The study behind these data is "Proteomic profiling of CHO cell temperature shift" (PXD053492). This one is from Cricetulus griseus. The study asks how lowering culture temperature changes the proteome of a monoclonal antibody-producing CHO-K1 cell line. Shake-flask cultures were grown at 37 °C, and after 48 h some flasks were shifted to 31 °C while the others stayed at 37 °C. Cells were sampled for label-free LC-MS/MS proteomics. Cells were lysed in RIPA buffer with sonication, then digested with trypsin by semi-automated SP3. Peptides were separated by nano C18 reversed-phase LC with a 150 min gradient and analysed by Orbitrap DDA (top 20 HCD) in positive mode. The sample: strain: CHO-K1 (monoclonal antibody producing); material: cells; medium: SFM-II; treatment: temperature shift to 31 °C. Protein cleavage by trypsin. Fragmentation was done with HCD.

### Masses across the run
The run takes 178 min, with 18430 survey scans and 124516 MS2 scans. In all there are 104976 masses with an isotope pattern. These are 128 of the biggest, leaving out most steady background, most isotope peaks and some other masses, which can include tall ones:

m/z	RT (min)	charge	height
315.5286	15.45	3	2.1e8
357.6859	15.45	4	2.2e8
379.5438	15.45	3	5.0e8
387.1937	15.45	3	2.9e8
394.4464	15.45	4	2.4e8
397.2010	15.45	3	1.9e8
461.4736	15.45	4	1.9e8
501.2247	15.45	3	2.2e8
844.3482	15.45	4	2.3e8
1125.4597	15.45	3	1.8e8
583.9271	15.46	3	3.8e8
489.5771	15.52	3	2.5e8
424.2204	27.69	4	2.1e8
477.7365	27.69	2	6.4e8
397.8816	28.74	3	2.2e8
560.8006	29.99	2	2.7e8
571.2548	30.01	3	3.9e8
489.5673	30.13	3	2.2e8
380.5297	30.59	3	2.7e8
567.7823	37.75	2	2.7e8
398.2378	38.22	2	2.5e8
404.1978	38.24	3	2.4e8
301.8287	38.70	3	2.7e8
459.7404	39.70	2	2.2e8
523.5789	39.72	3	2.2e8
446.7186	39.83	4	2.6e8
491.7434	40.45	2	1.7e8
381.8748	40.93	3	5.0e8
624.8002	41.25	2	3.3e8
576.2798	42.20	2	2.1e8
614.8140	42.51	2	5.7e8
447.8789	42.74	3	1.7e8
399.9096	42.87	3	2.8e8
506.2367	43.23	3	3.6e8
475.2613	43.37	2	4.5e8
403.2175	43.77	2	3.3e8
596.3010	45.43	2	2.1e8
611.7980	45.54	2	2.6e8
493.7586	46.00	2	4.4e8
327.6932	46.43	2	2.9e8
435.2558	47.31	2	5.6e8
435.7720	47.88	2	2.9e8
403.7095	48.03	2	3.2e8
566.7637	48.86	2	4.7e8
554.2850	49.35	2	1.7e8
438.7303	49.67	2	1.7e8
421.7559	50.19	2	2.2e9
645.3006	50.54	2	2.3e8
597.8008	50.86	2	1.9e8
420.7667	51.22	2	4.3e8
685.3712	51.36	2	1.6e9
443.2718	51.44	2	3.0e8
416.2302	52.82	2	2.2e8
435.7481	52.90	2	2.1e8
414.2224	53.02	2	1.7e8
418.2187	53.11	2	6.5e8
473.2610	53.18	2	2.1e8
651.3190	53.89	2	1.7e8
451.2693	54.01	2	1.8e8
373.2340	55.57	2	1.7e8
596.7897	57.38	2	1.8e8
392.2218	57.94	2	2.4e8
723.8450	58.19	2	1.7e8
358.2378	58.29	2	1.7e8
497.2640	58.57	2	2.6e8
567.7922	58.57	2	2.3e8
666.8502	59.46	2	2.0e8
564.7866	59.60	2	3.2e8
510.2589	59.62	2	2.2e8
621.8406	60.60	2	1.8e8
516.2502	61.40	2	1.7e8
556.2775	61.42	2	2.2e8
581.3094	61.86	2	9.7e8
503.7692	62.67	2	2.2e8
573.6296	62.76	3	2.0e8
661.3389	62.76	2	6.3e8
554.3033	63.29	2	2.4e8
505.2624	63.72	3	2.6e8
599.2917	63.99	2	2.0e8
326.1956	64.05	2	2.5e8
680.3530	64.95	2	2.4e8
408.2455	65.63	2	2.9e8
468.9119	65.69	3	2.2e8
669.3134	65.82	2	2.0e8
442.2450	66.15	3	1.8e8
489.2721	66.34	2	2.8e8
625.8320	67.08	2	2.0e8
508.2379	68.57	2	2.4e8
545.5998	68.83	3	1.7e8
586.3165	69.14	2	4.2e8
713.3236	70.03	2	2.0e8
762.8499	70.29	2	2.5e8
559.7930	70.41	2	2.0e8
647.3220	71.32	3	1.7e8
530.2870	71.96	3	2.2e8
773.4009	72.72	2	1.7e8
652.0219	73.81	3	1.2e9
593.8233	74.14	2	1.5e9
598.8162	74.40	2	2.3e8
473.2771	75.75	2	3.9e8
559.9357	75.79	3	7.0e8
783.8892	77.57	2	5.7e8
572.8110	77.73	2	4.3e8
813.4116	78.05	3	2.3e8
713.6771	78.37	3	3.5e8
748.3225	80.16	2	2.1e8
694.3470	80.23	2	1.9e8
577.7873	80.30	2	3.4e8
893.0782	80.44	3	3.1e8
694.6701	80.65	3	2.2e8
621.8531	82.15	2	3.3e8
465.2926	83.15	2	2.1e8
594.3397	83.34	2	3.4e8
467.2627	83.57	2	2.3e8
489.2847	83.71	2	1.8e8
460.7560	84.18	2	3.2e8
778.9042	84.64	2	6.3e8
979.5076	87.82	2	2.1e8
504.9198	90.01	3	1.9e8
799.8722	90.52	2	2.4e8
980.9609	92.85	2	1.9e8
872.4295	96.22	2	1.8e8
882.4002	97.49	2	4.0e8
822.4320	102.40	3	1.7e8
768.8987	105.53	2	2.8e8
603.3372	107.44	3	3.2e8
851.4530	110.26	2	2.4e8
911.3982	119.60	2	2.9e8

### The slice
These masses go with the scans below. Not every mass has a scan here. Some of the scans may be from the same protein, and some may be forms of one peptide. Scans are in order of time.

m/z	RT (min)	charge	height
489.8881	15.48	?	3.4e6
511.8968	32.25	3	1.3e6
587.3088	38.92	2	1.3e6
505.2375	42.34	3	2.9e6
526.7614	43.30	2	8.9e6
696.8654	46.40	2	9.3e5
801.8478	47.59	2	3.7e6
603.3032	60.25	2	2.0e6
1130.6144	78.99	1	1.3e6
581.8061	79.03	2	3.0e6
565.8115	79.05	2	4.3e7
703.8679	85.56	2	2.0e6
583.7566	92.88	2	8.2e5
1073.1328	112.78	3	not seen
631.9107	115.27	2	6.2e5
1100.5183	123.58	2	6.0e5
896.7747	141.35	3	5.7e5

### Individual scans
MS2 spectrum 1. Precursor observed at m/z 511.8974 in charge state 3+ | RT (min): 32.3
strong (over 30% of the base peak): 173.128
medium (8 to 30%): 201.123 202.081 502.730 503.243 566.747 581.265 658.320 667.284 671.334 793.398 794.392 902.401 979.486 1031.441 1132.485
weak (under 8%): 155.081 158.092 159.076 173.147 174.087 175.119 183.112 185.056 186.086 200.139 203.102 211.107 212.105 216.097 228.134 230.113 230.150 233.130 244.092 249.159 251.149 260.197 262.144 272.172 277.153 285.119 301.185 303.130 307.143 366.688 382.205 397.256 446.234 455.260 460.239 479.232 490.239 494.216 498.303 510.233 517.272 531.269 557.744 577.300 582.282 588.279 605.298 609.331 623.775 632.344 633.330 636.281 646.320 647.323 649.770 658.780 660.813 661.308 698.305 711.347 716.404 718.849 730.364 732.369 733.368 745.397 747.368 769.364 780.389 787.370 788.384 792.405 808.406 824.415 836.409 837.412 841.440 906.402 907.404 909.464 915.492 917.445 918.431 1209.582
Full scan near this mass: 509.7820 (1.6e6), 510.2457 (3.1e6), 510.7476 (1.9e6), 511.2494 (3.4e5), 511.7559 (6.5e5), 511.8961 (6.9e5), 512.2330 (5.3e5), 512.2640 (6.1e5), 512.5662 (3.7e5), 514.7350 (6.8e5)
Candidates, best first:
#1 SLSNTEDEC[Carbamidomethyl]THLK (near certain, 99%)
Assignments:
a2+	173.128
b2-H2O+	183.112
b2+	201.123
y2+	260.197
SNT-H2O internal	285.119
SNT internal	303.130
y3+	397.256
y4+	498.303
b5+	503.243
y9-H2O++	557.744
y9++	566.747
y10++	623.775
y11-NH3++	658.780
y11++	667.284
y6-H2O+	769.364
y6+	787.370
y7+	902.401
y8+	1031.441
y9+	1132.485

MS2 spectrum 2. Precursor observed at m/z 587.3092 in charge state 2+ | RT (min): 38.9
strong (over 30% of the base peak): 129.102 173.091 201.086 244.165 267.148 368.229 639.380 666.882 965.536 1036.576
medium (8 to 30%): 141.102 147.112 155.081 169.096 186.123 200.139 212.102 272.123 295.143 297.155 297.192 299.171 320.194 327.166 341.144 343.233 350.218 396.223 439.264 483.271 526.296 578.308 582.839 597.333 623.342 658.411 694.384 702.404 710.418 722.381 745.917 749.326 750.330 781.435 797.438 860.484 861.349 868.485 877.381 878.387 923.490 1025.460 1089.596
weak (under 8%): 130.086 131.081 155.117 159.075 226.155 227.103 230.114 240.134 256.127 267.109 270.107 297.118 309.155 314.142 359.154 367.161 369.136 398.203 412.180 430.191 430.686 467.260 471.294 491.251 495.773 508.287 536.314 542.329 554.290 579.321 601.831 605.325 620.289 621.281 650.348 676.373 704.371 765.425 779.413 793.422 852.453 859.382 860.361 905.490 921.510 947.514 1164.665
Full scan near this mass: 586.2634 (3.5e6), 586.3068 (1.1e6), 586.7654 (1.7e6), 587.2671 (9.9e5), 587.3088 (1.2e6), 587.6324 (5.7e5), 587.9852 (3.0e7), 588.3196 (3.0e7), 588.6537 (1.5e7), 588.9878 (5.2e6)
Candidates, best first: no reliable match
A peptide near this m/z would explain some peaks: AEASAPAKAPASAPAQVPK, 3+, precursor 587.99. Ions: y1+ 147.112, b2+ 201.086, y2+ 244.165, b3+ 272.123, y3+ 343.233, b4+ 359.154, b5+ 430.191, y4+ 471.294, y5+ 542.329, y6+ 639.380, y7+ 710.418, y9+ 868.485, y10+ 965.536, y11+ 1036.576

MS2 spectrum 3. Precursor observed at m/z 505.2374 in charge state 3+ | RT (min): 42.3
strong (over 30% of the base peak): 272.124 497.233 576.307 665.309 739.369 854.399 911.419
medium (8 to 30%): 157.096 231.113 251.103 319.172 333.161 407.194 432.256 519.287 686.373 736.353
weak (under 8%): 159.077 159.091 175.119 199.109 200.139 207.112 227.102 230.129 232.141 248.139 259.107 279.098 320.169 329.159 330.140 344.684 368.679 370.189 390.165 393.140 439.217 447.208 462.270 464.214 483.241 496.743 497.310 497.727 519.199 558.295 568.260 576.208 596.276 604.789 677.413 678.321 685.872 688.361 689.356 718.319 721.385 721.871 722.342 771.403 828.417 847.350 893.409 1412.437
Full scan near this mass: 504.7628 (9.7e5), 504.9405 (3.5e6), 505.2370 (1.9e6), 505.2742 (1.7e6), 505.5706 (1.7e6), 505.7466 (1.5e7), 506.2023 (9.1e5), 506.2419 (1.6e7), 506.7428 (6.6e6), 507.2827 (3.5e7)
Candidates, best first:
#1 ASFQDHGPEEQLR (very likely, 90%)
Assignments:
b2+	159.077
y1+	175.119
y5-NH3++	329.159
y8++	483.241
y10-NH3++	596.276
y10++	604.789
y11++	678.321
y6+	771.403
y7+	828.417
Probably mixed in: VGDYGSLSGR, 2+, precursor 505.75. Ions: b2+ 157.096, y2+ 232.141, b3+ 272.124, y3+ 319.172, y4+ 432.256, y5+ 519.287, y6+ 576.307, y7+ 739.369, y8+ 854.399, y9+ 911.419

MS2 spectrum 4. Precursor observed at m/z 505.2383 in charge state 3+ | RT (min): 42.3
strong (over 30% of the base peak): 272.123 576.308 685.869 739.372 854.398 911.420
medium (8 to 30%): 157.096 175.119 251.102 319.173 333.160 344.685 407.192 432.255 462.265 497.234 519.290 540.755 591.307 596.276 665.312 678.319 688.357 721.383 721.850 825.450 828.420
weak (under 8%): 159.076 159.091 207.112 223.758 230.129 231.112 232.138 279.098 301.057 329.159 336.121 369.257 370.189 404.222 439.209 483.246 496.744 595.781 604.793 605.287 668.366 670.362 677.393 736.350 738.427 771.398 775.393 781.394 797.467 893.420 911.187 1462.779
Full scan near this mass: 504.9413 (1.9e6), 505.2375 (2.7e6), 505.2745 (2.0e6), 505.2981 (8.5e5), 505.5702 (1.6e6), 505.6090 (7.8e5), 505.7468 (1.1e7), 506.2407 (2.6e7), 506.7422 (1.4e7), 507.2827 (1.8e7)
The same precursor as scan 3 and at about the same time. The peaks in common include that scan's b2+, y1+, y6+, y7+, y8++ and y11++.
Candidates, best first:
#1 ASFQDHGPEEQLR (very likely, 90%)
Assignments:
b2+	159.076
y1+	175.119
y8++	483.246
y9++	540.755
y10-H2O++	595.781
y10-NH3++	596.276
y11++	678.319
y6+	771.398
y7+	828.420
Probably mixed in: VGDYGSLSGR, 2+, precursor 505.75. Ions: b2+ 157.096, y2+ 232.138, b3+ 272.123, y3+ 319.173, y4+ 432.255, y5+ 519.290, y6+ 576.308, y7+ 739.372, y8+ 854.398, y9+ 911.420

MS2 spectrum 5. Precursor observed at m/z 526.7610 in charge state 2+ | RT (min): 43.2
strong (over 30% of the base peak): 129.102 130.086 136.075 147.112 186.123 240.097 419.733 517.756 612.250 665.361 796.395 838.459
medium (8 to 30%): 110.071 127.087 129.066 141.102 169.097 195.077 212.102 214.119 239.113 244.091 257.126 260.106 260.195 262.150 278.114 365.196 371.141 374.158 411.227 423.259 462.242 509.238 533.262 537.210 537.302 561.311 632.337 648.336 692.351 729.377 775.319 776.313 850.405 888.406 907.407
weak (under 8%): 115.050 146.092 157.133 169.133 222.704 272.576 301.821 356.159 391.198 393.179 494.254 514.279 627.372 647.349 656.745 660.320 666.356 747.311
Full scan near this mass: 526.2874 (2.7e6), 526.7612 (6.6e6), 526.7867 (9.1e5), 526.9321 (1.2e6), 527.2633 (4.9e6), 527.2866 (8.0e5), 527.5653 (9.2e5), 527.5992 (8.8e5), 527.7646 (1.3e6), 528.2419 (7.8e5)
Candidates, best first:
#1 QQMQNYLK (near certain, 99%)
Assignments:
y1-H2O+	129.102
y1-NH3+	130.086
imm Y	136.075
y1+	147.112
b2-H2O+	239.113
b2-NH3+	240.097
b2+	257.126
QM internal	260.106
y2+	260.195
NY internal	278.114
b3-NH3+	371.141
NYL internal	391.198
y3+	423.259
precursor-H2O++	517.756
MQNY internal	537.210
y4+	537.302
b5-H2O+	612.250
y5-NH3+	648.336
y5+	665.361
b6-H2O+	775.319
b6-NH3+	776.313
y6+	796.395
b7-H2O+	888.406

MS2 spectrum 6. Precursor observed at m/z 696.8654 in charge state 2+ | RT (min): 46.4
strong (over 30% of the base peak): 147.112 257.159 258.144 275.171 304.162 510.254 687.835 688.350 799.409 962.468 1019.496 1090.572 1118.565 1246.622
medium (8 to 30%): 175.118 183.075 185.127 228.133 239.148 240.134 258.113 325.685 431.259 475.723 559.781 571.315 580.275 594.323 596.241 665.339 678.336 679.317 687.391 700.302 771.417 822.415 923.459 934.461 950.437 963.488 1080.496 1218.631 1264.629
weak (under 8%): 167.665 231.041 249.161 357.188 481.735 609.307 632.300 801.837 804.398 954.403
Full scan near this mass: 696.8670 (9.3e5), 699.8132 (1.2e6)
Candidates, best first:
#1 RAEITPMYGVQK (near certain, 99%)
Assignments:
y1+	147.112
VQ internal	228.133
y2-H2O+	257.159
y2-NH3+	258.144
y2+	275.171
b6-H2O++	325.685
b3+	357.188
y4+	431.259
b8++	481.735
b9++	510.254
b10++	559.781
b5+	571.315
y5+	594.323
precursor-NH3++	688.350
a7+	771.417
b7+	799.409
y7+	822.415
y8+	923.459
b8+	962.468
b9+	1019.496
a10+	1090.572
b10+	1118.565
y11-H2O+	1218.631
b11+	1246.622

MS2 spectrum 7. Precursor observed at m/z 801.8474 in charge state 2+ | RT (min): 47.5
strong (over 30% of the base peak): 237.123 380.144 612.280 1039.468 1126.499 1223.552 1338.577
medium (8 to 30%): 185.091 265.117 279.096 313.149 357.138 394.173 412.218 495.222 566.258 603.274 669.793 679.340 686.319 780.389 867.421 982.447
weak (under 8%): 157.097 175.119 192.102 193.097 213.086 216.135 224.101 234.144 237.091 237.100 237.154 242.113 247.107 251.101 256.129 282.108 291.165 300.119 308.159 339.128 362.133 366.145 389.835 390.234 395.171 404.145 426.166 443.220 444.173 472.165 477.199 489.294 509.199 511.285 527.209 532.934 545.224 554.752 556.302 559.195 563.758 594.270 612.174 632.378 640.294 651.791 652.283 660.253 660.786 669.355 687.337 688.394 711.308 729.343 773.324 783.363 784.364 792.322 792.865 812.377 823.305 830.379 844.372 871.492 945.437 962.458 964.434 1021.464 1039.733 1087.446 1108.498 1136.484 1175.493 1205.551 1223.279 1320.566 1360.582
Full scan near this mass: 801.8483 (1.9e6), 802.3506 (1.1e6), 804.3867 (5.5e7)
Candidates, best first:
#1 TYDPSGDSTLATC[Carbamidomethyl]SK (near certain, 99%)
Assignments:
PS-CO internal	157.097
PS internal	185.091
DP internal	213.086
y2-H2O+	216.135
PSG-H2O internal	224.101
y2+	234.144
a2+	237.123
PSG internal	242.113
b2-H2O+	247.107
YD-CO internal	251.101
b2+	265.117
YD internal	279.096
DPS-H2O internal	282.108
DPS internal	300.119
DPSG internal	357.138
b3-H2O+	362.133
b3+	380.144
y3+	394.173
PSGDS internal	444.173
b4+	477.199
y4+	495.222
y11-H2O++	554.752
y11++	563.758
y5+	566.258
y12-H2O++	603.274
y12++	612.280
y13-H2O++	660.786
y13++	669.793
y6+	679.340
y7+	780.389
b8+	823.305
y8+	867.421
y9-H2O+	964.434
y9+	982.447
y10-H2O+	1021.464
y10+	1039.468
y11+	1126.499
y12-H2O+	1205.551
y12+	1223.552
y13-H2O+	1320.566
y13+	1338.577

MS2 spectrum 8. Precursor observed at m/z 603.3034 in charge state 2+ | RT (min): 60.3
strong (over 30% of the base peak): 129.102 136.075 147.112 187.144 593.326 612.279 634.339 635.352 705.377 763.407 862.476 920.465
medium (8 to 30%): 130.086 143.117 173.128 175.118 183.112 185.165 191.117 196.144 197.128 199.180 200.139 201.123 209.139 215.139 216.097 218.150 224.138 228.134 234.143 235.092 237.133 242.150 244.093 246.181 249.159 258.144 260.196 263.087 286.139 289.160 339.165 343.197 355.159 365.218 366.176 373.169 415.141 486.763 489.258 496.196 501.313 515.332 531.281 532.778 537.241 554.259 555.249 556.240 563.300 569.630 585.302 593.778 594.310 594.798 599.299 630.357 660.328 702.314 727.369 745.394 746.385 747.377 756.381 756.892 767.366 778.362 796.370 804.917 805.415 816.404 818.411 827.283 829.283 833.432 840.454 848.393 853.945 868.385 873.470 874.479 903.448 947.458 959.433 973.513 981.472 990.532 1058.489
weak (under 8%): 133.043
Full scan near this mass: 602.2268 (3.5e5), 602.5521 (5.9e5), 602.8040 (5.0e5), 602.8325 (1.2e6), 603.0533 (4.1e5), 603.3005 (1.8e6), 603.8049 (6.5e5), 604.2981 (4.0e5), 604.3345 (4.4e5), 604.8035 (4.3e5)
Candidates, best first:
#1 DGISQAASEISK (near certain, 99%)
Assignments:
y1-H2O+	129.102
y1-NH3+	130.086
y1+	147.112
y2+	234.143
a3+	258.144
b3+	286.139
b4-H2O+	355.159
b4+	373.169
b6-H2O+	554.259
y5+	563.300
y6+	634.339
y7+	705.377
y8-NH3+	816.404
y8+	833.432
y9-NH3+	903.448
y9+	920.465
Probably mixed in: TLQVQAAQFAK, 2+, precursor 602.83. Ions: b2+ 215.139, y2+ 218.150, b3+ 343.197, y3+ 365.218, y6+ 635.352, y7+ 763.407, b8+ 840.454, y8+ 862.476, y9+ 990.532

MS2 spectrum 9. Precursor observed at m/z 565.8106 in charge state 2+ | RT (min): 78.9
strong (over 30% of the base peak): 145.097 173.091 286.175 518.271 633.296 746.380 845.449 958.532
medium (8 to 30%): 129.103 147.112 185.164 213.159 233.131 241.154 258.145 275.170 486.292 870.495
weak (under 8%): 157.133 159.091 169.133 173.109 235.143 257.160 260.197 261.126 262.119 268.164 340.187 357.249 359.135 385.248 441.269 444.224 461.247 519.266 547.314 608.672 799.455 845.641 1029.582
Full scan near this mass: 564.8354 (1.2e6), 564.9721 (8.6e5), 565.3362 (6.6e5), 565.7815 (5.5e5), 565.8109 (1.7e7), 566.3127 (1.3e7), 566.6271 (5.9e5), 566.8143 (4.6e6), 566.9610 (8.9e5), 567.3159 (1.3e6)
Candidates, best first:
#1 TALVLDGWQK (near certain, 99%)
Assignments:
y1-H2O+	129.103
a2+	145.097
y1+	147.112
imm W	159.091
b2+	173.091
LV-CO internal	185.164
LV internal	213.159
y2-H2O+	257.160
y2-NH3+	258.145
b3-H2O+	268.164
y2+	275.170
b3+	286.175
DGW internal	359.135
LVLD internal	441.269
y3-NH3+	444.224
y3+	461.247
y4+	518.271
y5+	633.296
y6+	746.380
y7+	845.449
y8+	958.532

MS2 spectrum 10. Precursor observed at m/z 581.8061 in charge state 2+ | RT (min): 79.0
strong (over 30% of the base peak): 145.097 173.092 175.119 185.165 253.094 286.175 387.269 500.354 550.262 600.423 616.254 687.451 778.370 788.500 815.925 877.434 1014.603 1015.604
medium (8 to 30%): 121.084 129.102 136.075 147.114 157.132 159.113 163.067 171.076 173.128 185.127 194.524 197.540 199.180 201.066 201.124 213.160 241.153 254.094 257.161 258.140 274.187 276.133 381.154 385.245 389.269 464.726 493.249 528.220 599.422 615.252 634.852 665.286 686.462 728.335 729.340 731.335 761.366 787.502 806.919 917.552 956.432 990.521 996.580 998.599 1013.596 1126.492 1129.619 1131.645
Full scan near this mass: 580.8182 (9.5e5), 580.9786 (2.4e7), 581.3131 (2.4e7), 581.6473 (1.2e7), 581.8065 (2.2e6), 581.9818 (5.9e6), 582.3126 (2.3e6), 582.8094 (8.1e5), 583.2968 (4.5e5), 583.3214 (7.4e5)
Compared with scan 9, the neutral mass is about 31.99 Da heavier. Shared peaks include scan 9's b2+, b3+ and y1+. Shifted by that mass: scan 9's y4+ to 550.262, y5+ to 665.286, y6+ to 778.370, y7+ to 877.434, y8+ to 990.521.
Candidates, best first:
#1 TALVLDGW[Dioxidation]QK (very likely, 90%)
Assignments:
y1-H2O+	129.102
a2+	145.097
y1+	147.114
b2+	173.092
y2-H2O+	257.161
y2-NH3+	258.140
b3+	286.175
b4+	385.245
y4+	550.262
y5+	665.286
y6+	778.370
y7+	877.434
y8+	990.521

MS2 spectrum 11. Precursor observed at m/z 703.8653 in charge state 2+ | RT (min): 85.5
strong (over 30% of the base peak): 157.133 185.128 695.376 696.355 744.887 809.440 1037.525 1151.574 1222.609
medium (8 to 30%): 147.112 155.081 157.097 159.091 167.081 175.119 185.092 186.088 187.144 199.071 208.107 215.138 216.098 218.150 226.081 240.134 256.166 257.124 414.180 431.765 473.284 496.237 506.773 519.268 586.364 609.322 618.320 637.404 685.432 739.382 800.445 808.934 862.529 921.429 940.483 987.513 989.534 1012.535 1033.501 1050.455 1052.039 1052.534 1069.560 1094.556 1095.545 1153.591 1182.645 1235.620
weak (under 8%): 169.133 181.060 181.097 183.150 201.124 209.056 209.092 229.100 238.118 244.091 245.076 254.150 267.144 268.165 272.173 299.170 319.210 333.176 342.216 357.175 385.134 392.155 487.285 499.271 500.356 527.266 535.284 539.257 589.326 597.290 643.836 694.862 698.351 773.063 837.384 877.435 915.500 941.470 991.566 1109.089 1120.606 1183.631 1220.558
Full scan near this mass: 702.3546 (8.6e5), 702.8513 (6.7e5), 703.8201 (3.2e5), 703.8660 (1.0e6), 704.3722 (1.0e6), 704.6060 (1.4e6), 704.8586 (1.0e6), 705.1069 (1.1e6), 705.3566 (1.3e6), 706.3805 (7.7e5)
Candidates, best first:
#1 ALAGGPMISIYDAK (near certain, 99%)
Assignments:
y1+	147.112
a2+	157.133
b2+	185.128
AGG internal	186.088
y2-NH3+	201.124
y2+	218.150
b3+	256.166
LAGG internal	299.170
y3+	333.176
y4+	496.237
y9++	519.268
y5+	609.322
precursor-H2O++	694.862
y6+	696.355
y7+	809.440
y8+	940.483
y9+	1037.525
y10+	1094.556
y11+	1151.574
y12+	1222.609

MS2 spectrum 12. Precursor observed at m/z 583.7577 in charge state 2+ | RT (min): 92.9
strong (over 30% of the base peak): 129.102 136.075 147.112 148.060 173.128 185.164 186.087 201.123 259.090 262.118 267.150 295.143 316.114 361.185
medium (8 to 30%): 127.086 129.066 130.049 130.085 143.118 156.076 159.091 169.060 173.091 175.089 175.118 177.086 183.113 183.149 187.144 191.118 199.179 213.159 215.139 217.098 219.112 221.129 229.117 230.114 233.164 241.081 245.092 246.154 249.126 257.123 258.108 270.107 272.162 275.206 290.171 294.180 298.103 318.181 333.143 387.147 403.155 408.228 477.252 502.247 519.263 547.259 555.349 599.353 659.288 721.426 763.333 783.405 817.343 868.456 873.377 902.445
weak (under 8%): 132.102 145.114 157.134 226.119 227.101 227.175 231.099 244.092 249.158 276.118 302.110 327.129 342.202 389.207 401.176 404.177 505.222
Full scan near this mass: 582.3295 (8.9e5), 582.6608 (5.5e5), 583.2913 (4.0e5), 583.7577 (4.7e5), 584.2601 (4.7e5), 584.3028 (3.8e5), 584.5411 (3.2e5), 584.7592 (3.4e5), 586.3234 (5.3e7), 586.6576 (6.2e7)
Candidates, best first:
#1 FNVWDTAGQE (near certain, 99%)
Assignments:
y1-H2O+	130.049
y1+	148.060
imm W	159.091
TAG internal	230.114
b2-NH3+	245.092
AGQ internal	257.123
y2-H2O+	258.108
y2-NH3+	259.090
b2+	262.118
y2+	276.118
y3-NH3+	316.114
y3+	333.143
b3+	361.185
y4-NH3+	387.147
y4+	404.177
y5+	505.222
b4+	547.259
b6+	763.333
b7-NH3+	817.343
b8-H2O+	873.377

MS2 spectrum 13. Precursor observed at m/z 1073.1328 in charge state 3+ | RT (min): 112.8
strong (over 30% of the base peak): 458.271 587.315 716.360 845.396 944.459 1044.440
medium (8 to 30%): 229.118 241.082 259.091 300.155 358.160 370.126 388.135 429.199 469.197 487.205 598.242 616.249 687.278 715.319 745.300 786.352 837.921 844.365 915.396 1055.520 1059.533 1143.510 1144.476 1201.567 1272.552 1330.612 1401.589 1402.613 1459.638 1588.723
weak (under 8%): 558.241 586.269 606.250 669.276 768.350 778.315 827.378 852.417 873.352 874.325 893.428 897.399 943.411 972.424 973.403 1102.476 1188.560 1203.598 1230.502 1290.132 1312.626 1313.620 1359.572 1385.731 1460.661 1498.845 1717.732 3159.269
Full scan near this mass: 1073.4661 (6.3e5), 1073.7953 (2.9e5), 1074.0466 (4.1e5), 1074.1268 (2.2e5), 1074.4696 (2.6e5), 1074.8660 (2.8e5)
Candidates, best first:
#1 AEVEEEVEEVEEVEEEEEQVEEEPSVR (near certain, 99%)
Assignments:
EV internal	229.118
EE-H2O internal	241.082
EE internal	259.091
b3+	300.155
EVE internal	358.160
EEE-H2O internal	370.126
EEE internal	388.135
b4+	429.199
y4+	458.271
EVEE internal	487.205
b5+	558.241
y5+	587.315
b6-H2O+	669.276
b6+	687.278
y6+	716.360
b7-H2O+	768.350
b7+	786.352
y7-H2O+	827.378
y7+	845.396
b8-H2O+	897.399
b8+	915.396
y8+	944.459
b9+	1044.440
y9-NH3+	1055.520
b10+	1143.510
y10+	1201.567
b11+	1272.552
y11-H2O+	1312.626
y11-H2O+ M+1	1313.620
y11+	1330.612
b12+	1401.589
y12+	1459.638
y13+	1588.723
y14+	1717.732

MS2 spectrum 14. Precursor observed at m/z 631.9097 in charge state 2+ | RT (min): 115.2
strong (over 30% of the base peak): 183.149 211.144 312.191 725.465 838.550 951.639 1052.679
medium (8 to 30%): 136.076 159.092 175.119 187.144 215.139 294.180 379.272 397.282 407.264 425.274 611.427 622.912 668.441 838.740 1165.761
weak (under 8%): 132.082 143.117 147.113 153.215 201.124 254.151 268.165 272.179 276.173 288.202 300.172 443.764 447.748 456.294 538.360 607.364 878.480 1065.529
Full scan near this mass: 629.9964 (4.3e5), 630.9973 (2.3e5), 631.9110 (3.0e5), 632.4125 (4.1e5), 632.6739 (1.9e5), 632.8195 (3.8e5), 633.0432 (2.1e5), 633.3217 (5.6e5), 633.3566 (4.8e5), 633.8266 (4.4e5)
Candidates, best first:
#1 PLTILGGPLLLR (near certain, 99%)
Assignments:
y1+	175.119
a2+	183.149
LT-CO internal	187.144
b2+	211.144
LT internal	215.139
GPL internal	268.165
y2+	288.202
b3-H2O+	294.180
b3+	312.191
a4+	397.282
b4-H2O+	407.264
b4+	425.274
b5+	538.360
y5+	611.427
precursor-H2O++	622.912
y6+	668.441
y7+	725.465
y8+	838.550
y9+	951.639
y10+	1052.679
y11+	1165.761

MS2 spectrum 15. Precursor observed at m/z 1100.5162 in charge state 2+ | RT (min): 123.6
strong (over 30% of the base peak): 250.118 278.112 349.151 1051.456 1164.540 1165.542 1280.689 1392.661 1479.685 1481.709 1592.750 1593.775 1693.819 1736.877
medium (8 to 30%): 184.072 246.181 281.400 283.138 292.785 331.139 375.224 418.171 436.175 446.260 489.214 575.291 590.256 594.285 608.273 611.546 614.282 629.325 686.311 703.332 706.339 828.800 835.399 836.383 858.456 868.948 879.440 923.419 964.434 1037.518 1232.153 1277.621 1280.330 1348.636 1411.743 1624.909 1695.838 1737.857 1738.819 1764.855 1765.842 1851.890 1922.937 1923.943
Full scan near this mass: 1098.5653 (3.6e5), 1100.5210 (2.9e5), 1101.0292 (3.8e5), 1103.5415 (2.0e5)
Candidates, best first:
#1 NYASATLSDLLSEEMEAEVK (near certain, 99%)
Assignments:
y2+	246.181
a2+	250.118
b2+	278.112
b3-H2O+	331.139
b3+	349.151
y3+	375.224
b4-H2O+	418.171
b4+	436.175
y4+	446.260
b5-H2O+	489.214
b6-H2O+	590.256
b6+	608.273
b7-H2O+	703.332
y6+	706.339
y7+	835.399
b9+	923.419
y8+	964.434
y9+	1051.456
y10+	1164.540
y10+ M+1	1165.542
y11+	1277.621
b13-NH3+	1348.636
y12+	1392.661
y13+	1479.685
y14+	1592.750
y15+	1693.819
y16+	1764.855
y17+	1851.890
y18+	1922.937
y18+ M+1	1923.943

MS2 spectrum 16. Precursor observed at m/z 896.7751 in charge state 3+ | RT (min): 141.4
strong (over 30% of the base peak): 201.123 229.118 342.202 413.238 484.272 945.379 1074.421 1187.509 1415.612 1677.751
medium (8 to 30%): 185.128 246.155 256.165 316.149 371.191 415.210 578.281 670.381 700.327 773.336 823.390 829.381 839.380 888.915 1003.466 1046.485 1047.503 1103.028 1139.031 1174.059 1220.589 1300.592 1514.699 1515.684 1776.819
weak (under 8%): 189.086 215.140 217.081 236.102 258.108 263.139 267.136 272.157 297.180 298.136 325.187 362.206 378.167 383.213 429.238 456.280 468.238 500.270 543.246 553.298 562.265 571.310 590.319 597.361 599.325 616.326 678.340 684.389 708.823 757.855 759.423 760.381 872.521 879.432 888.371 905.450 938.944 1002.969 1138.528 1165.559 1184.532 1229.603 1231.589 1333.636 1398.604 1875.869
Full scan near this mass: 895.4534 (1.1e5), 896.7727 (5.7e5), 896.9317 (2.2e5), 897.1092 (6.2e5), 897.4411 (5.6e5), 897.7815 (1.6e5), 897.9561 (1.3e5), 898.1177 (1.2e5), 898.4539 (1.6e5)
Candidates, best first:
#1 DILAALSEVVYVDLLEGDTEC[Carbamidomethyl]HAR (near certain, 99%)
Assignments:
LA internal	185.128
SE-CO internal	189.086
a2+	201.123
SE internal	217.081
b2+	229.118
y2+	246.155
LAA internal	256.165
VY internal	263.139
SEV-H2O internal	298.136
SEV internal	316.149
b3+	342.202
VVY internal	362.206
y6-H2O++	378.167
y3+	383.213
b4+	413.238
a5+	456.280
b5+	484.272
y4+	543.246
b6+	597.361
b7+	684.389
y13++	757.855
y6+	773.336
y14++	839.380
y7+	888.371
y15++	888.915
y8+	945.379
y17++	1002.969
y18++	1046.485
y9+	1074.421
y19++	1103.028
y20++	1138.528
y21-NH3++	1165.559
y21++	1174.059
y10+	1187.509
y11+	1300.592
y12-NH3+	1398.604
y12+	1415.612
y13+	1514.699
y14+	1677.751
y15+	1776.819
y16+	1875.869

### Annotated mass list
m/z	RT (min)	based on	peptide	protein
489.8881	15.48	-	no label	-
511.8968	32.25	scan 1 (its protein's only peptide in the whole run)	SLSNTEDEC[Carbamidomethyl]THLK	Slmap (rests on one peptide)
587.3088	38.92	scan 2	no label	-
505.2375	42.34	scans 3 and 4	ASFQDHGPEEQLR	Ntan1
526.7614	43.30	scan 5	QQMQNYLK	Cd63
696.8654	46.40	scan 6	RAEITPMYGVQK	Ghitm
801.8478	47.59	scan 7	TYDPSGDSTLATC[Carbamidomethyl]SK	Nop58
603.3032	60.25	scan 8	DGISQAASEISK	Larp7
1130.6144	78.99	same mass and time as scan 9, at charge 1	TALVLDGWQK	Cd63
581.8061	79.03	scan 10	TALVLDGW[Dioxidation]QK	Cd63
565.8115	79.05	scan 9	TALVLDGWQK	Cd63
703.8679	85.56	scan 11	ALAGGPMISIYDAK	Ntan1
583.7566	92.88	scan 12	FNVWDTAGQE	Ran
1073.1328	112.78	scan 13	AEVEEEVEEVEEVEEEEEQVEEEPSVR	Nop58
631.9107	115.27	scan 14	PLTILGGPLLLR	Ghitm
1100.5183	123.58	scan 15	NYASATLSDLLSEEMEAEVK	Nop58
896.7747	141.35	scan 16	DILAALSEVVYVDLLEGDTEC[Carbamidomethyl]HAR	Larp7

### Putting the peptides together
- Scans 3, 4 and 11: 2 peptides of Asparagine amidohydrolase-like protein (Ntan1, A0A061IK79). These scans cover residues 192-204 and 208-221 of its 309 residues.
- Scans 5, 9 and 10: 2 peptides of Tetraspanin (Cd63, A0A3L7IIT8). These scans cover residues 121-128 and 132-141 of its 238 residues.
- Scans 6 and 14: 2 peptides of Growth hormone-inducible transmembrane protein (Ghitm, G3HLR4). These scans cover residues 206-217 and 301-312 of its 345 residues.
- Scans 7, 13 and 15: 3 peptides of Nucleolar protein 58 (Nop58, A0A8C2MFF6). These scans cover residues 216-235, 427-441 and 468-494 of its 538 residues.
- Scans 8 and 16: 2 peptides of La-related protein 7 (Larp7, A0A061IM88). These scans cover residues 315-326 and 470-493 of its 579 residues.